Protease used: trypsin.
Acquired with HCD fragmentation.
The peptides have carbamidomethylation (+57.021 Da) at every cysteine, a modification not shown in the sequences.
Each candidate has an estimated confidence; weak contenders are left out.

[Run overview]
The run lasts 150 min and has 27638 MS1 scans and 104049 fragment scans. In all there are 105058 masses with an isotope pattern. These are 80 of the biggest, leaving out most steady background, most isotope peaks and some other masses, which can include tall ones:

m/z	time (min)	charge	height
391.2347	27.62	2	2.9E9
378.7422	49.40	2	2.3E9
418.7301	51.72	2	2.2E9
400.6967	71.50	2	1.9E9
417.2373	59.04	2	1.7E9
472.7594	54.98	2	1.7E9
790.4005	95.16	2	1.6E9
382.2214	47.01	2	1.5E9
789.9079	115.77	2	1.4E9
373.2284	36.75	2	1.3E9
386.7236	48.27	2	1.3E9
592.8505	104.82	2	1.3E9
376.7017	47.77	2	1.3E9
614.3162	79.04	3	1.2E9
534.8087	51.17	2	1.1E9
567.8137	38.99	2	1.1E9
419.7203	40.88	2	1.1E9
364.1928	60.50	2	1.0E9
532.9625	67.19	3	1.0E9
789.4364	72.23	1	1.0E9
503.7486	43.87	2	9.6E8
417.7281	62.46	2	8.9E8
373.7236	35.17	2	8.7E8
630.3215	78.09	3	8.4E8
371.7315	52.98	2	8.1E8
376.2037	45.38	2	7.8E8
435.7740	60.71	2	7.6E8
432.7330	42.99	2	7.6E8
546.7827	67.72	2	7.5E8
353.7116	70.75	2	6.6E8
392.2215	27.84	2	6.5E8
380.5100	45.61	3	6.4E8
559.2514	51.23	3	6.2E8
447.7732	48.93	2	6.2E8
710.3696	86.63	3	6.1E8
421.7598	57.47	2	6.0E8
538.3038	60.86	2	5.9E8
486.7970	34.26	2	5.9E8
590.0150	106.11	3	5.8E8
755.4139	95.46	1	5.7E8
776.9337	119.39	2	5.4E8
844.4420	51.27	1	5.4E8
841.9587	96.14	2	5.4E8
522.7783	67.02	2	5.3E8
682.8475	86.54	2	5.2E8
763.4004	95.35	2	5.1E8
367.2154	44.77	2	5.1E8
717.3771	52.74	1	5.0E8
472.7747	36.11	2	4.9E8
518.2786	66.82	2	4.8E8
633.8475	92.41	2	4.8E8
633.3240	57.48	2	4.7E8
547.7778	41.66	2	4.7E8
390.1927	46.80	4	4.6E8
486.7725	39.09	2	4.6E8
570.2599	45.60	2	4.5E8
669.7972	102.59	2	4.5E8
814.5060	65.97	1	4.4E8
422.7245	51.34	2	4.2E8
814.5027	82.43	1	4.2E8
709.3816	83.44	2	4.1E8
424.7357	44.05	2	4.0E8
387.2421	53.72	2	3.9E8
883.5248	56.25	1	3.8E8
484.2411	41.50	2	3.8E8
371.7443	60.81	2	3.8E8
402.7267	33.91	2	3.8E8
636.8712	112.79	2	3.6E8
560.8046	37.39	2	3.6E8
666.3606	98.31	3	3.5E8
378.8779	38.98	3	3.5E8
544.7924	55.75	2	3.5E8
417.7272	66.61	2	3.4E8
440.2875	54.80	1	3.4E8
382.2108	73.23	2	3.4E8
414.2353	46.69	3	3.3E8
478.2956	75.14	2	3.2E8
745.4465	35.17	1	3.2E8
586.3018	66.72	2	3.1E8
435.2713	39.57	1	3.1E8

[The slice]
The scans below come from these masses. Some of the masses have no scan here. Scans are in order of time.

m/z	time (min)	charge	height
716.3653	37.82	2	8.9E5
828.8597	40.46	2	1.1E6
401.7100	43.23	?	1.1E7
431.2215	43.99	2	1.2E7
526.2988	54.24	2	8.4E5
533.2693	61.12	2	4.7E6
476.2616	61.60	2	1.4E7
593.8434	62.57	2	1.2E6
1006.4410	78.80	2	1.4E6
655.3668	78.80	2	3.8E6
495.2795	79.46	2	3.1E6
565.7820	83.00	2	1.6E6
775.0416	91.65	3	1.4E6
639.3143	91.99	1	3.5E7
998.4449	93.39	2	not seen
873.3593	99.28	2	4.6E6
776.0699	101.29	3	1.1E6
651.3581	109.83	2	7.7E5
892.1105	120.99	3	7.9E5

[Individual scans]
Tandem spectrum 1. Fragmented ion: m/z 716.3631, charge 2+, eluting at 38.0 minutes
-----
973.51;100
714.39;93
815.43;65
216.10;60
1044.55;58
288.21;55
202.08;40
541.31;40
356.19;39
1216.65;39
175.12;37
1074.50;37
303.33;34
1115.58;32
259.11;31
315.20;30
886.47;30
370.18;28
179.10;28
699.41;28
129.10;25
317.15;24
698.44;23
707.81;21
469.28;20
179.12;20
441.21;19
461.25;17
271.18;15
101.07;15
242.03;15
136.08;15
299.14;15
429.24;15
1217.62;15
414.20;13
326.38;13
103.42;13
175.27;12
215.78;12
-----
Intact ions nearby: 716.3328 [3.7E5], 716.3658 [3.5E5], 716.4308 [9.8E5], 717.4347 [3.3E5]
Best candidate: SQTAASATPGVAQSR (99%)
Assignments: 101.07: imm(Q) | 175.12: y1+ | 216.10: b2+ | 299.14: b3-H2O+ | 317.15: b3+ | 356.19: internal GVAQ | 441.21: b5-H2O+ | 461.25: y4+ | 714.39: y7+ | 815.43: y8+ | 886.47: y9+ | 973.51: y10+ | 1044.55: y11+ | 1115.58: y12+

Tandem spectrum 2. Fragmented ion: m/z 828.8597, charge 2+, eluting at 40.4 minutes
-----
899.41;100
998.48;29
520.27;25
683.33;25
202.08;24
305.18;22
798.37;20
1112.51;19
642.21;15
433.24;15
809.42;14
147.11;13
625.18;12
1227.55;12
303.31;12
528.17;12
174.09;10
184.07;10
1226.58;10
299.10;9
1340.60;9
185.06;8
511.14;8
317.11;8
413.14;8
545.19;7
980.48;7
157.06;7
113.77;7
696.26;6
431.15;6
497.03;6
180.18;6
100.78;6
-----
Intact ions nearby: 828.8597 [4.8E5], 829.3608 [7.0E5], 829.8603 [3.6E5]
Best candidate: NSDNNNVTDYSQSAK (99%)
Assignments: 147.11: y1+ | 174.09: a2+ | 184.07: b2-H2O+ | 185.06: b2-NH3+ | 202.08: b2+ | 299.10: b3-H2O+ | 305.18: y3+ | 317.11: b3+ | 413.14: b4-H2O+ | 431.15: b4+ | 433.24: y4+ | 520.27: y5+ | 528.17: b5-NH3+ | 545.19: b5+ | 642.21: b6-NH3+ | 683.33: y6+ | 798.37: y7+ | 899.41: y8+ | 980.48: y9-H2O+ | 998.48: y9+ | 1112.51: y10+ | 1340.60: y12+

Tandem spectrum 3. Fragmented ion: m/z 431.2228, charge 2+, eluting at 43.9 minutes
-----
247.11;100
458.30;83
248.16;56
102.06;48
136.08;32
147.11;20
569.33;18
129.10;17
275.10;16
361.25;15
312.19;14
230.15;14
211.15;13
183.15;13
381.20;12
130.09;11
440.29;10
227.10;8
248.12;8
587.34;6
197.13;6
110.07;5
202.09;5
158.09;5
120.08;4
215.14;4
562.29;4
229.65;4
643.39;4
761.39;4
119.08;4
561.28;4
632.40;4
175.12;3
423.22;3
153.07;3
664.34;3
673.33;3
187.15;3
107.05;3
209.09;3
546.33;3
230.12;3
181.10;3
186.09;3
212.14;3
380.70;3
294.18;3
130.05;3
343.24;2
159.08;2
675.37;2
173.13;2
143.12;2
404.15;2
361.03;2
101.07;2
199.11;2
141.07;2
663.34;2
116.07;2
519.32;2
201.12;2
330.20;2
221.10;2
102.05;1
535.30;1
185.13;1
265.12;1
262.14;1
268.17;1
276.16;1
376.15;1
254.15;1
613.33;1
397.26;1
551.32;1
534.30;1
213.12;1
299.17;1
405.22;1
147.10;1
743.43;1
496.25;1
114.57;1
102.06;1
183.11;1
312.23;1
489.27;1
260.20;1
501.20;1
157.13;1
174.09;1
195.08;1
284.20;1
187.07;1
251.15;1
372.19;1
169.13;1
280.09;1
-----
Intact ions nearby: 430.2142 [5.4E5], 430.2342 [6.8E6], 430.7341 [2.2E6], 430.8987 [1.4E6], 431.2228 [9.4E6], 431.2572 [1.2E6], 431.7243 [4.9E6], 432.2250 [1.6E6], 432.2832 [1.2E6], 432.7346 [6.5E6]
Best candidate: EYE(-h2o)PLTK (65%); alternatively E(-h2o)YEPLTK (25%)
These differ only in where the modification sits.
Assignments under the best match: 102.06: a1+ | 129.10: y1-H2O+ | 130.09: y1-NH3+ | 136.08: imm(Y) | 147.11: y1+ | 183.15: internal PL-CO | 187.15: internal LT-CO | 197.13: internal LT-H2O | 211.15: internal PL | 215.14: internal LT | 229.65: y4++ | 230.15: y2-H2O+ | 248.16: y2+ | 265.12: a2+ | 275.10: b2-H2O+ | 276.16: y5-H2O++ | 294.18: internal PLT-H2O | 312.19: internal PLT | 343.24: y3-H2O+ | 361.25: y3+ | 376.15: a3+ | 404.15: b3+ | 423.22: internal E(-h2o)PLT | 440.29: y4-H2O+ | 458.30: y4+ | 501.20: b4+ | 551.32: y5-H2O+ | 569.33: y5+

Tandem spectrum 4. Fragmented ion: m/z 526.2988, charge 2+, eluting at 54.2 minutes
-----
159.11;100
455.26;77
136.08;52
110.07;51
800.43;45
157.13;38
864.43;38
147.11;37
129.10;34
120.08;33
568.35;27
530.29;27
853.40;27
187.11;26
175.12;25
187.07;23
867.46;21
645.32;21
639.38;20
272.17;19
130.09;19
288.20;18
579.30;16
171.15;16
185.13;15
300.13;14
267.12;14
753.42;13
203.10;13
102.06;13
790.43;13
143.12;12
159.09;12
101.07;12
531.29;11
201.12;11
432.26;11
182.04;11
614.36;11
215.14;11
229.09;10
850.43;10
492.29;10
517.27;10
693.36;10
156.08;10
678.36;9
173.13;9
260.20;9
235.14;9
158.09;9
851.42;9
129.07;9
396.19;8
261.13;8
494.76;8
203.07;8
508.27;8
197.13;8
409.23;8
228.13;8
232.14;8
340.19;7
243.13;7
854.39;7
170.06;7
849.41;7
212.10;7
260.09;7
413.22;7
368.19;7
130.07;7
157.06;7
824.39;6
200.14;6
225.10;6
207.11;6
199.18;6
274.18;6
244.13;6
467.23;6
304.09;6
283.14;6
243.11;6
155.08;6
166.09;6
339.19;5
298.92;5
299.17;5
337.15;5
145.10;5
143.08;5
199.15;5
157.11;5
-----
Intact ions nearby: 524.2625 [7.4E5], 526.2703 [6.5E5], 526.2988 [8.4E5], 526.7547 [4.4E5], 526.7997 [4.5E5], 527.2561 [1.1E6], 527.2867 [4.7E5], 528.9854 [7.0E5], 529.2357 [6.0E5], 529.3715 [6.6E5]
Best candidate: ALNNAIPGGPK (99%)
Assignments: 129.10: y1-H2O+ | 130.09: y1-NH3+ | 147.11: y1+ | 157.13: a2+ | 185.13: b2+ | 212.10: internal PGG | 228.13: y5++ | 299.17: b3+ | 300.13: internal NNA | 396.19: b4-NH3+ | 455.26: y5+ | 467.23: b5-NH3+ | 568.35: y6+ | 639.38: y7+ | 753.42: y8+ | 790.43: b9-H2O+ | 850.43: y9-NH3+ | 867.46: y9+
Probably co-isolated: SVGEVM(ox)SIGR, charge 2, m/z 525.76; its peaks: 175.12: y1+ | 187.11: b2+ | 232.14: y2+ | 244.13: b3+ | 432.26: y4+ | 678.36: y6+ | 864.43: y8+

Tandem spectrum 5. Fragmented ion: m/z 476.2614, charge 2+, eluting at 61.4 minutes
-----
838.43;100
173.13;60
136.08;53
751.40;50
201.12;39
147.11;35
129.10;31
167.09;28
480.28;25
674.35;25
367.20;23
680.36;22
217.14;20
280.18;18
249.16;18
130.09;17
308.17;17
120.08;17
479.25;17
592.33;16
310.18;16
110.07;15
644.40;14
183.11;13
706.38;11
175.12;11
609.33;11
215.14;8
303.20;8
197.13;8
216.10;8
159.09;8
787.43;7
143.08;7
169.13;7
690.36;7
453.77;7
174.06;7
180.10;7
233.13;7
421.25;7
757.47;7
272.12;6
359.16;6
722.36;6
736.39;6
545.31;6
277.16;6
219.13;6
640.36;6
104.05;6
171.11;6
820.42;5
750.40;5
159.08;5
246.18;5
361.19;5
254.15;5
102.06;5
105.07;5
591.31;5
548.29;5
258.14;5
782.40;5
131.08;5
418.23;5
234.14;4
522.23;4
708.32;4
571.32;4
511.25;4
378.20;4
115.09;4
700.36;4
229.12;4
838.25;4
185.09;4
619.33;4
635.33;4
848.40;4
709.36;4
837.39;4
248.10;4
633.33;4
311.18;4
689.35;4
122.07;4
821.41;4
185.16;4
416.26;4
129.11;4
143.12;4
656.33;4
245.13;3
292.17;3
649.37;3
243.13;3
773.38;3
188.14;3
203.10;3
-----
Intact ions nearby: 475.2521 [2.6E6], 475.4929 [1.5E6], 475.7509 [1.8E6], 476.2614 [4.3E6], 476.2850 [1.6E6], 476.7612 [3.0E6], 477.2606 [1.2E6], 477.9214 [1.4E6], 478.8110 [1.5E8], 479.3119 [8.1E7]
Best candidate: ISAAELGYK (99%)
Assignments: 102.06: imm(E) | 115.09: internal AA-CO | 129.10: y1-H2O+ | 130.09: y1-NH3+ | 131.08: internal SA-CO | 136.08: imm(Y) | 143.08: internal AA | 143.12: internal LG-CO | 147.11: y1+ | 159.08: internal SA | 171.11: internal LG | 173.13: a2+ | 183.11: b2-H2O+ | 201.12: b2+ | 215.14: internal EL-CO | 243.13: internal EL | 254.15: b3-H2O+ | 272.12: internal AAE | 292.17: y2-H2O+ | 310.18: y2+ | 359.16: internal SAAE | 367.20: y3+ | 480.28: y4+ | 609.33: y5+ | 680.36: y6+ | 751.40: y7+ | 820.42: y8-H2O+ | 821.41: y8-NH3+ | 838.43: y8+

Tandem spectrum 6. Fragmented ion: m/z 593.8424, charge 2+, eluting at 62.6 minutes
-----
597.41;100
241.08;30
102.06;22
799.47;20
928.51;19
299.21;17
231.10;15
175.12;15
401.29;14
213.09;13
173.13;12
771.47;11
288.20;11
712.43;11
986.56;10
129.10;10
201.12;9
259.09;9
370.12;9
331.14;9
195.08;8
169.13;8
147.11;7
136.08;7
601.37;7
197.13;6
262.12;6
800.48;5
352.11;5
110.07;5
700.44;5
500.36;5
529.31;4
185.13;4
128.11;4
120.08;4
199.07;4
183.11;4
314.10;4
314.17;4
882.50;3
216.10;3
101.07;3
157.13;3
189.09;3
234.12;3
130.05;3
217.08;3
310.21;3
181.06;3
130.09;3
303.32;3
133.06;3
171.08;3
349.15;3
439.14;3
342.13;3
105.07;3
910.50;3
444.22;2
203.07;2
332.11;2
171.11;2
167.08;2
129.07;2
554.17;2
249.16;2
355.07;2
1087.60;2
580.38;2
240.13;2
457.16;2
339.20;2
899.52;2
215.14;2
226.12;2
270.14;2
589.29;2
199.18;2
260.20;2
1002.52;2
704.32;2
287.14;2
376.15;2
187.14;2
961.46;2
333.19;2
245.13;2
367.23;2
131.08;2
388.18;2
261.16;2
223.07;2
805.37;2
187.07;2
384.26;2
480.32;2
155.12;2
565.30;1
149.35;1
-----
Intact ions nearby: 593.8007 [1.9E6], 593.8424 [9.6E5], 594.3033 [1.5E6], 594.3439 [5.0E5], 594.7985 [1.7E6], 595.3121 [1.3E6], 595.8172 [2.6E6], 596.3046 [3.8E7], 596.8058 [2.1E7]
Best candidate: VTSQAVNNLIK (90%)
Assignments: 101.07: imm(Q) | 129.10: y1-H2O+ | 130.09: y1-NH3+ | 147.11: y1+ | 173.13: a2+ | 183.11: b2-H2O+ | 201.12: b2+ | 260.20: y2+ | 270.14: b3-H2O+ | 601.37: y5+ | 700.44: y6+ | 771.47: y7+ | 882.50: y8-NH3+ | 899.52: y8+ | 986.56: y9+ | 1087.60: y10+

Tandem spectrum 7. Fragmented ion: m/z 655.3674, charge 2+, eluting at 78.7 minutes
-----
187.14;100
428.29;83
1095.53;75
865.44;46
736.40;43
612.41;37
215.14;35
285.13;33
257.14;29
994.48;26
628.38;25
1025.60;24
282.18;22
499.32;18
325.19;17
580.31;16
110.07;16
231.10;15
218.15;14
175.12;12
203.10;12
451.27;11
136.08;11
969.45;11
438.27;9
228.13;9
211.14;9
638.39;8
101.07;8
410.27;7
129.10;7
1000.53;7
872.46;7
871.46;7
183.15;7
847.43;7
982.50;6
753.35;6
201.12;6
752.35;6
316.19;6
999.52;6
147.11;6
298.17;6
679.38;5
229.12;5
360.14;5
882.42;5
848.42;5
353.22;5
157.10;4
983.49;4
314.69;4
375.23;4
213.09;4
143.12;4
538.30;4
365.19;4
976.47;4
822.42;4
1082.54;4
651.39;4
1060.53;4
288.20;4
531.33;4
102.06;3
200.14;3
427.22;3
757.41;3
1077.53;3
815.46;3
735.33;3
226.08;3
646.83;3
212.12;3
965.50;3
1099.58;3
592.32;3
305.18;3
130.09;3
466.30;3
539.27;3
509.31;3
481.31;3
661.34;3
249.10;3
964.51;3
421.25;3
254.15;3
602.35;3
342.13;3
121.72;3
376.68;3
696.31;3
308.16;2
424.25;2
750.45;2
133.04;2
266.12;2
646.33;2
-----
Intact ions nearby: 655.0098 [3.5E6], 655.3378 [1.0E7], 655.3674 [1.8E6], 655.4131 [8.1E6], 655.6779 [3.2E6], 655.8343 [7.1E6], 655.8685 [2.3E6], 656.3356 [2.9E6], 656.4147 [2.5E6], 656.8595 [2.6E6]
Best candidate: HFPINVNIVEK (30%)
Assignments: 102.06: imm(E) | 110.07: imm(H) | 129.10: y1-H2O+ | 130.09: y1-NH3+ | 147.11: y1+ | 257.14: a2+ | 285.13: b2+ | 602.35: y5+ | 815.46: y7+ | 822.42: b7+ | 1025.60: y9+

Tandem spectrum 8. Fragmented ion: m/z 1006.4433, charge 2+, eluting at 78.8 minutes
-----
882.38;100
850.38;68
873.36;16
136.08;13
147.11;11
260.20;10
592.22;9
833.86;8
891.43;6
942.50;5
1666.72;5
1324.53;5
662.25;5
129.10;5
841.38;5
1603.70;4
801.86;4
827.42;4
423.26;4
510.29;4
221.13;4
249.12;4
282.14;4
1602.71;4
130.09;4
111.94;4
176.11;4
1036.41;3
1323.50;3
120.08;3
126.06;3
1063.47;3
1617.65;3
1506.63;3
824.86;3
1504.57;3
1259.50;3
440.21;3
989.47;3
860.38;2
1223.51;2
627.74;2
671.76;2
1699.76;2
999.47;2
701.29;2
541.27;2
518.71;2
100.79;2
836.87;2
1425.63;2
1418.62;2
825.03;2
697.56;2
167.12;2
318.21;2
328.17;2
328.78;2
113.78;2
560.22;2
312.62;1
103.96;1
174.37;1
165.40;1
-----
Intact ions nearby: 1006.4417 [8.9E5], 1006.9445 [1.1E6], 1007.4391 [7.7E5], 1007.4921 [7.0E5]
Best candidate: FTPPSGTTCGDYM(ox)ASYIK (99%)
Assignments: 120.08: imm(F) | 129.10: y1-H2O+ | 130.09: y1-NH3+ | 136.08: imm(Y) | 147.11: y1+ | 221.13: a2+ | 249.12: b2+ | 260.20: y2+ | 282.14: internal PPS | 328.17: b3-H2O+ | 423.26: y3+ | 440.21: internal PPSGT | 510.29: y4+ | 801.86: y15-CH4SO++ | 824.86: y15-H2O++ | 833.86: y15++ | 850.38: y16-CH4SO++ | 882.38: y16++ | 891.43: y7+ | 1063.47: y9+ | 1223.51: y10+ | 1418.62: y13-CH4SO+ | 1602.71: y15-CH4SO+ | 1603.70: y15-CH4SO+ isotope | 1666.72: y15+ | 1699.76: y16-CH4SO+

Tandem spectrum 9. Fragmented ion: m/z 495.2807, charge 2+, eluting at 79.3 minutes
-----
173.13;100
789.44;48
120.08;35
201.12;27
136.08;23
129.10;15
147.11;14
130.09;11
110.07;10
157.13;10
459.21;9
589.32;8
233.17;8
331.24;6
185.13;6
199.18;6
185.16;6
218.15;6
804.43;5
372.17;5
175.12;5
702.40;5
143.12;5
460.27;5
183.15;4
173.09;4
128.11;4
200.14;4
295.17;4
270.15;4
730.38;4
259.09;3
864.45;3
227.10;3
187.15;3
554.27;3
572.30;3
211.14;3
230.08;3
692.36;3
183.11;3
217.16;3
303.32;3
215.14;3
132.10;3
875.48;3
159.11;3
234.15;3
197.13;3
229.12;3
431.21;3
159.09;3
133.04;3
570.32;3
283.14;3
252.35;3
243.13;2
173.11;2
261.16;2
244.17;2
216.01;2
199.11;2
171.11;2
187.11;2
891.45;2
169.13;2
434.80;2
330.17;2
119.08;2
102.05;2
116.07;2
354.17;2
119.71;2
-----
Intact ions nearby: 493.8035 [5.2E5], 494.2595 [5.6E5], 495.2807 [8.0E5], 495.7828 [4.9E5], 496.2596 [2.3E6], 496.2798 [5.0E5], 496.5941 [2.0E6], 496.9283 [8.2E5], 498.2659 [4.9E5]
Best candidate: SISLEELAK (99%)
Assignments: 102.05: imm(E) | 129.10: y1-H2O+ | 130.09: y1-NH3+ | 147.11: y1+ | 157.13: internal LA-CO | 173.13: a2+ | 183.11: b2-H2O+ | 185.13: internal LA | 200.14: y2-H2O+ | 201.12: b2+ | 215.14: internal LE-CO | 218.15: y2+ | 243.13: internal LE | 259.09: internal EE | 270.15: b3-H2O+ | 295.17: y5++ | 330.17: internal SLE | 331.24: y3+ | 354.17: internal LEE-H2O | 372.17: internal LEE | 459.21: internal SLEE | 460.27: y4+ | 572.30: y5-NH3+ | 589.32: y5+ | 702.40: y6+ | 789.44: y7+

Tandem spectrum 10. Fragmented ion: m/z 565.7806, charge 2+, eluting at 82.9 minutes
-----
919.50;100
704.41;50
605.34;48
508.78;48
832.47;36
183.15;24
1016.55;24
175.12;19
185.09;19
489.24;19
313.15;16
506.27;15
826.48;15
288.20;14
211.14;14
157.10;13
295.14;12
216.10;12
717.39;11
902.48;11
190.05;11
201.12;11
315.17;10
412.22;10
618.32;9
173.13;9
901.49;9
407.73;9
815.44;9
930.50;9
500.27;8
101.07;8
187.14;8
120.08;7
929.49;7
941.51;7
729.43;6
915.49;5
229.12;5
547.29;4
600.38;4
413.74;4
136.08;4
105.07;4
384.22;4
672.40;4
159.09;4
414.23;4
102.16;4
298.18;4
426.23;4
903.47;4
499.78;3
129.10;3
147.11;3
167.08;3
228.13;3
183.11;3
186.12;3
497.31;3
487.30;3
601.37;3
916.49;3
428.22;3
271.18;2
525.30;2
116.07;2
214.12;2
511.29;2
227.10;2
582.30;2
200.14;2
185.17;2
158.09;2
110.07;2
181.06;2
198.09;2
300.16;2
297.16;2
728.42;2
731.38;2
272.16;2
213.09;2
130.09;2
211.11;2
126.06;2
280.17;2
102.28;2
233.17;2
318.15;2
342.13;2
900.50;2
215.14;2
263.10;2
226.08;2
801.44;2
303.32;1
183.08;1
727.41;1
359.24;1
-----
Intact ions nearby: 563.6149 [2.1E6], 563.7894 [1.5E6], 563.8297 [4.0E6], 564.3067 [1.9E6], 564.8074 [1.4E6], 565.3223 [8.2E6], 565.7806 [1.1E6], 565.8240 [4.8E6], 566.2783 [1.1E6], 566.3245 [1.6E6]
Best candidate: (ac)-M(ox)DPELQAIR (90%)
Assignments: 101.07: imm(Q) | 158.09: y1-NH3+ | 175.12: y1+ | 190.05: b1+ | 271.18: y2-NH3+ | 288.20: y2+ | 359.24: y3+ | 413.74: y7++ | 487.30: y4+ | 600.38: y5+ | 729.43: y6+ | 826.48: y7+ | 941.51: y8+

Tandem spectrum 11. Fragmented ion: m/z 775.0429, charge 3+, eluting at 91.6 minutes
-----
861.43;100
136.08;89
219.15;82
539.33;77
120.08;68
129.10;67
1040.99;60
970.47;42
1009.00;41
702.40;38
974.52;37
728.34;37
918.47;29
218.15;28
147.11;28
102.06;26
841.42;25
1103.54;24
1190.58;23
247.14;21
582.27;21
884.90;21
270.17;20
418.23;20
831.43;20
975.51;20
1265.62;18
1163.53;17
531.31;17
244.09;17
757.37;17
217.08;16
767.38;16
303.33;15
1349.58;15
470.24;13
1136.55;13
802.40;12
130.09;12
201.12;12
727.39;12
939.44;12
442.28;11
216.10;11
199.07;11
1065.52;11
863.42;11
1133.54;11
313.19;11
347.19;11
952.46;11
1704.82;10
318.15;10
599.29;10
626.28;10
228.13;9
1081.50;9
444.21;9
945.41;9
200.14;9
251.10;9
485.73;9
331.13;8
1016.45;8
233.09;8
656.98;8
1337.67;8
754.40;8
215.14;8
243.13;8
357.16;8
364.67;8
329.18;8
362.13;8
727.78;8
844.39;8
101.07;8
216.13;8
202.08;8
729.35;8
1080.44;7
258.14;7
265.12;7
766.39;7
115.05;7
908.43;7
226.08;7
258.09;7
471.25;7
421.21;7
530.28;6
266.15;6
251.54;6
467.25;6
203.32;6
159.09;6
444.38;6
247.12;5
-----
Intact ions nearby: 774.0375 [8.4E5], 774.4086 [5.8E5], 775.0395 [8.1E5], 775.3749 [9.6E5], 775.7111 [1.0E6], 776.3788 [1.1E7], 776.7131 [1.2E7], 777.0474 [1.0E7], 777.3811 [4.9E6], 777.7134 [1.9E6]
Best candidate: NEKPCVIEYSEISNELAEAK (99%)
Assignments: 102.06: imm(E) | 129.10: y1-H2O+ | 130.09: y1-NH3+ | 136.08: imm(Y) | 147.11: y1+ | 200.14: y2-H2O+ | 201.12: y2-NH3+ | 216.10: a2+ | 218.15: y2+ | 226.08: b2-H2O+ | 244.09: b2+ | 329.18: y3-H2O+ | 347.19: y3+ | 357.16: internal PCV | 364.67: b6++ | 418.23: y4+ | 421.21: b7++ | 485.73: b8++ | 531.31: y5+ | 728.34: b6+ | 757.37: y7-NH3+ | 841.42: b7+ | 844.39: y8-NH3+ | 861.43: y8+ | 952.46: b8-H2O+ | 970.47: b8+ | 974.52: y9+ | 1103.54: y10+ | 1133.54: b9+ | 1190.58: y11+ | 1349.58: b11+

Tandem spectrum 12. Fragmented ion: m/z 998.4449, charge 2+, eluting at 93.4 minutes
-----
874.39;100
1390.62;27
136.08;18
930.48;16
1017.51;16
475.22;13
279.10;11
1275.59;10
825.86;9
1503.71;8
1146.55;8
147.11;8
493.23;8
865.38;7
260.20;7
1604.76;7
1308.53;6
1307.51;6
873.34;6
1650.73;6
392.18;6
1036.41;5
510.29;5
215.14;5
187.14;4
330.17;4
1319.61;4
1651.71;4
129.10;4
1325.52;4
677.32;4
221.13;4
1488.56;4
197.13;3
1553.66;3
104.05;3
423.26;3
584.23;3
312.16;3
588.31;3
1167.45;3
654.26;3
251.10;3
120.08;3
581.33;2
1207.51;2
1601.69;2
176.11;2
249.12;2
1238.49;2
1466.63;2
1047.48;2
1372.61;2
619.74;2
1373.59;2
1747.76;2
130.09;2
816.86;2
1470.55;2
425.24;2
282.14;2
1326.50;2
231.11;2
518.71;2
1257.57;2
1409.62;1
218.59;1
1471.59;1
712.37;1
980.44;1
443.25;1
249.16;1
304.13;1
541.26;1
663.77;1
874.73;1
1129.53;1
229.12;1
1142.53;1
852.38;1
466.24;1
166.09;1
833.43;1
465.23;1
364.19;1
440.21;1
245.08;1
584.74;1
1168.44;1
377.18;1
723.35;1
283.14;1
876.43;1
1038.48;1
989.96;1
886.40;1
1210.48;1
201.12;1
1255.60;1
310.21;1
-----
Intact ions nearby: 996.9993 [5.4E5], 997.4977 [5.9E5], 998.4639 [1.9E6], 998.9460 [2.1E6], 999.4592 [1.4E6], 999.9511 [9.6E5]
Relative to scan 8, this peptide measures about 16.00 Da lighter. The peaks in common include that scan's b2+, y1+, y2+, y3+ and y4+. Moved by the same mass, divided by the ion's charge: scan 8's y9+ to 1047.48, y10+ to 1207.51, y15+ to 1650.73, y15++ to 825.86, y16++ to 874.39.
Best candidate: FTPPSGTTCGDYMASYIK (99%)
Assignments: 104.05: imm(M) | 120.08: imm(F) | 129.10: y1-H2O+ | 130.09: y1-NH3+ | 136.08: imm(Y) | 147.11: y1+ | 221.13: a2+ | 231.11: b2-H2O+ | 249.12: b2+ | 251.10: internal SY | 260.20: y2+ | 279.10: internal DY | 282.14: internal PPS | 364.19: internal SYI | 423.26: y3+ | 440.21: internal PPSGT | 510.29: y4+ | 541.26: internal PPSGTT | 581.33: y5+ | 712.37: y6+ | 816.86: y15-H2O++ | 825.86: y15++ | 865.38: y16-H2O++ | 874.39: y16++ | 1047.48: y9+ | 1207.51: y10+ | 1466.63: y13+ | 1553.66: y14+ | 1650.73: y15+ | 1747.76: y16+

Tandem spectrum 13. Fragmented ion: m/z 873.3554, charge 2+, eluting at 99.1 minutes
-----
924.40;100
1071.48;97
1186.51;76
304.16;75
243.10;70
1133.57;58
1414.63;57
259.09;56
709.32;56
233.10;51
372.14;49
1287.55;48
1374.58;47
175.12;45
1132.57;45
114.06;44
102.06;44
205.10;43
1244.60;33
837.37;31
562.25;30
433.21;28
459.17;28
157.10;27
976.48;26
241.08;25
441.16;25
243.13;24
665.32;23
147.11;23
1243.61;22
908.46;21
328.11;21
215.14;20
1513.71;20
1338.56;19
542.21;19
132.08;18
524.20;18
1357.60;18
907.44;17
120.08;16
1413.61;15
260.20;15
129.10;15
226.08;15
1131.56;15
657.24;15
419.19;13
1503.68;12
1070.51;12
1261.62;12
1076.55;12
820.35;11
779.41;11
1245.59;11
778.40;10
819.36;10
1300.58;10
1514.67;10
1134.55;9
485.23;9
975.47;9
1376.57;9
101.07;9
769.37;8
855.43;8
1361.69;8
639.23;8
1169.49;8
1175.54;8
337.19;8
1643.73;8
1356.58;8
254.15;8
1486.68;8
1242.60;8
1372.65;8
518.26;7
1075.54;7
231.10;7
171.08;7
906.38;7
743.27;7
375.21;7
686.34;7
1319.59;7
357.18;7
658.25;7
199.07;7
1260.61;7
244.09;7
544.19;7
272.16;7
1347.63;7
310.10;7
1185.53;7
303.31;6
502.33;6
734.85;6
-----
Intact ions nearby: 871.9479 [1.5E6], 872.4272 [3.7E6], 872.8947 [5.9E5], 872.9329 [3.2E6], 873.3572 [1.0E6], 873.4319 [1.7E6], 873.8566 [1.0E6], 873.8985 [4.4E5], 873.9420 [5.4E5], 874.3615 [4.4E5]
Best candidate: (ac)-AEESTDFSQFEEER (99%)
Assignments: 101.07: imm(Q) | 102.06: imm(E) | 114.06: b1+ | 120.08: imm(F) | 175.12: y1+ | 231.10: internal EE-CO | 241.08: internal EE-H2O | 243.10: b2+ | 259.09: internal EE | 304.16: y2+ | 372.14: b3+ | 433.21: y3+ | 441.16: b4-H2O+ | 459.17: b4+ | 542.21: b5-H2O+ | 562.25: y4+ | 657.24: b6-H2O+ | 709.32: y5+ | 819.36: y6-H2O+ | 820.35: y6-NH3+ | 837.37: y6+ | 906.38: y7-H2O+ | 924.40: y7+ | 1071.48: y8+ | 1169.49: y9-NH3+ | 1186.51: y9+ | 1287.55: y10+ | 1356.58: y11-H2O+ | 1374.58: y11+

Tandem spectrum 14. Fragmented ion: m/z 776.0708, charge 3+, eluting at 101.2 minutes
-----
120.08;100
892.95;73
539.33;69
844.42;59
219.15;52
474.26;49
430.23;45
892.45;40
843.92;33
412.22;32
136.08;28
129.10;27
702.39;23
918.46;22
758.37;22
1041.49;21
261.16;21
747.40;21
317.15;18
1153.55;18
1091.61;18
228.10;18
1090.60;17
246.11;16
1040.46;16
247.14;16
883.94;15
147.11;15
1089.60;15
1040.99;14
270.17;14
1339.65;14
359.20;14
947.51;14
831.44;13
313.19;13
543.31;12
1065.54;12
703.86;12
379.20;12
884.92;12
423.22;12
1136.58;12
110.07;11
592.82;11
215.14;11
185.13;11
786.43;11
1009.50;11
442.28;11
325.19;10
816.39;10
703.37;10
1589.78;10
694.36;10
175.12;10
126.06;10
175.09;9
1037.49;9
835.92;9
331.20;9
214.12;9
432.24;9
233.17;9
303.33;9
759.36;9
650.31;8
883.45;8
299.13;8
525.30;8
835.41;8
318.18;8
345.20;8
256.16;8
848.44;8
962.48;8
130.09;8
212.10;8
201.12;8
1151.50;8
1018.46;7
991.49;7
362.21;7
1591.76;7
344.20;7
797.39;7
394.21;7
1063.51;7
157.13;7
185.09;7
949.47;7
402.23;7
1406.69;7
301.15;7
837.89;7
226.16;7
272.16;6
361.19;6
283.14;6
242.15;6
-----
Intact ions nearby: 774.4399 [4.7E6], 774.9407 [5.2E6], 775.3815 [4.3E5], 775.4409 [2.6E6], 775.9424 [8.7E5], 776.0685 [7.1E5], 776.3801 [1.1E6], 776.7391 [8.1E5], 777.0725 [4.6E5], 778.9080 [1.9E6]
Best candidate: SSAIAIPPPSPASSTNTPNLFEK (99%)
Assignments: 120.08: imm(F) | 129.10: y1-H2O+ | 130.09: y1-NH3+ | 147.11: y1+ | 228.10: b3-H2O+ | 246.11: b3+ | 256.16: internal AIA | 272.16: internal SAI | 299.13: internal TNT-H2O | 317.15: internal TNT | 325.19: internal PNL | 331.20: a4+ | 359.20: b4+ | 379.20: internal PPPS | 402.23: a5+ | 412.22: b5-H2O+ | 423.22: y3+ | 430.23: b5+ | 525.30: b6-H2O+ | 543.31: b6+ | 747.40: y6+ | 835.41: y16-NH3++ | 843.92: y16++ | 844.42: y16++ isotope | 848.44: y7+ | 883.45: y17-H2O++ | 883.94: y17-NH3++ | 892.45: y17++ | 892.95: y17++ isotope | 962.48: y8+ | 1089.60: b12+ | 1090.60: b12+ isotope | 1091.61: b12+ 2nd isotope | 1589.78: y15+

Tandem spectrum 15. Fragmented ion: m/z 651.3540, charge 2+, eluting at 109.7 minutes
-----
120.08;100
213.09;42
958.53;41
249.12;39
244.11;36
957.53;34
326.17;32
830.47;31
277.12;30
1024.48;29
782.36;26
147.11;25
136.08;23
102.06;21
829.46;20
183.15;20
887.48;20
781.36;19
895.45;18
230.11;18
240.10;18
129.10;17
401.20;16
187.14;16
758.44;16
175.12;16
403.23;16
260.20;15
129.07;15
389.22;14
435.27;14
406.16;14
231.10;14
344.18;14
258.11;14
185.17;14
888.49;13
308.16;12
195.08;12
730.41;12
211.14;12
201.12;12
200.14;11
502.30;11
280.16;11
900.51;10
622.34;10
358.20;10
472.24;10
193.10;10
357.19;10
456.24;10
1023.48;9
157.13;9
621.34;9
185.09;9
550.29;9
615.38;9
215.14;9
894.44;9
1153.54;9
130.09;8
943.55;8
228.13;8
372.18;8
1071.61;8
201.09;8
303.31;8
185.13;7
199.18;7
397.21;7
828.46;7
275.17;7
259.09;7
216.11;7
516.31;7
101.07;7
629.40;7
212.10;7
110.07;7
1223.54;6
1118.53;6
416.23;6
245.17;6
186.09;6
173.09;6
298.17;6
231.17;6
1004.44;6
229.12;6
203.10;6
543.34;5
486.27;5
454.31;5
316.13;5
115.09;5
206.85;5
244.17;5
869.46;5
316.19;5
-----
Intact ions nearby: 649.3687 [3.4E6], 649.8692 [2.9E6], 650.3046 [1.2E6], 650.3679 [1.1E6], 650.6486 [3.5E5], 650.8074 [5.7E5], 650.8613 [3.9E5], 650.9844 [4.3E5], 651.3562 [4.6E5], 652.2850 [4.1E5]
Best candidate: ETLAEELINAAK (99%)
Assignments: 102.06: a1+ | 129.10: y1-H2O+ | 130.09: y1-NH3+ | 147.11: y1+ | 200.14: y2-H2O+ | 201.12: y2-NH3+ | 203.10: a2+ | 213.09: b2-H2O+ | 231.10: b2+ | 316.19: a3+ | 326.17: b3-H2O+ | 344.18: b3+ | 397.21: b4-H2O+ | 403.23: y4+ | 516.31: y5+ | 629.40: y6+ | 758.44: y7+ | 869.46: y8-H2O+ | 887.48: y8+ | 958.53: y9+ | 1071.61: y10+

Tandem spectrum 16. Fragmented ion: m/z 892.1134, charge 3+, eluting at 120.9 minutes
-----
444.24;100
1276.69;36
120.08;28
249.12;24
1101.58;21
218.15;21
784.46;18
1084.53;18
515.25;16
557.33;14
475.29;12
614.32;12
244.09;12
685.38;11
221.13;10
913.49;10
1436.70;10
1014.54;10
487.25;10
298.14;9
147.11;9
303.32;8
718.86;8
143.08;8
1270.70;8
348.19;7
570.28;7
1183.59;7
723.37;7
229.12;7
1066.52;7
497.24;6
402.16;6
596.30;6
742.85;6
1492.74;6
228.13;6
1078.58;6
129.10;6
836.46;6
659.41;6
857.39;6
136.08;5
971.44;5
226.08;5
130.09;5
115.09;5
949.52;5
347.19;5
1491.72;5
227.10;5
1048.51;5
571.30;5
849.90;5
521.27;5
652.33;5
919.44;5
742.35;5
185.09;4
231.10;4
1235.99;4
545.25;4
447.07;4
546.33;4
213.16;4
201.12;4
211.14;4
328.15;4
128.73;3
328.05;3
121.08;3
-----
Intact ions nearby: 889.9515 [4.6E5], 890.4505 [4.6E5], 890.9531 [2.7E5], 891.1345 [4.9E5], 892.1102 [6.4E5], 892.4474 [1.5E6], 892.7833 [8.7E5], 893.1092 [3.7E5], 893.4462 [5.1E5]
Best candidate: AASDGIVNENLVENFSTEVQIPEAK (99%)
Assignments: 115.09: a2+ | 120.08: imm(F) | 129.10: y1-H2O+ | 130.09: y1-NH3+ | 143.08: b2+ | 147.11: y1+ | 201.12: y2-NH3+ | 211.14: internal IP | 213.16: internal IV | 218.15: y2+ | 226.08: internal NE-H2O | 227.10: internal PE | 228.13: internal NL | 229.12: internal VE | 231.10: internal TE | 244.09: internal NE | 298.14: internal PEA | 347.19: y3+ | 402.16: b5+ | 444.24: y4+ | 487.25: a6+ | 497.24: b6-H2O+ | 515.25: b6+ | 557.33: y5+ | 596.30: b7-H2O+ | 614.32: b7+ | 685.38: y6+ | 784.46: y7+ | 857.39: b9+ | 913.49: y8+ | 971.44: b10+ | 1014.54: y9+ | 1066.52: b11-H2O+ | 1084.53: b11+ | 1101.58: y10+ | 1183.59: b12+ | 1491.72: y13+

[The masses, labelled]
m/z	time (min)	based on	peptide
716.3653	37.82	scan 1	SQTAASATPGVAQSR
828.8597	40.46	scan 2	NSDNNNVTDYSQSAK
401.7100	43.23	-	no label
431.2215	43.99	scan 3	EYE(-h2o)PLTK (site uncertain)
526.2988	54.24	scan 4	ALNNAIPGGPK
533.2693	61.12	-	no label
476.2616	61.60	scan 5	ISAAELGYK
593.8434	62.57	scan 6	VTSQAVNNLIK
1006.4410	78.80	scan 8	FTPPSGTTCGDYM(ox)ASYIK
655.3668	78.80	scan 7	HFPINVNIVEK (only a guess)
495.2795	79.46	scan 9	SISLEELAK
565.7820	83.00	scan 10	(ac)-M(ox)DPELQAIR
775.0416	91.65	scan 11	NEKPCVIEYSEISNELAEAK
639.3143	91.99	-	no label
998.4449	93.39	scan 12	FTPPSGTTCGDYMASYIK
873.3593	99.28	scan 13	(ac)-AEESTDFSQFEEER
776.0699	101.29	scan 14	SSAIAIPPPSPASSTNTPNLFEK
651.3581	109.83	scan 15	ETLAEELINAAK
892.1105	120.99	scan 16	AASDGIVNENLVENFSTEVQIPEAK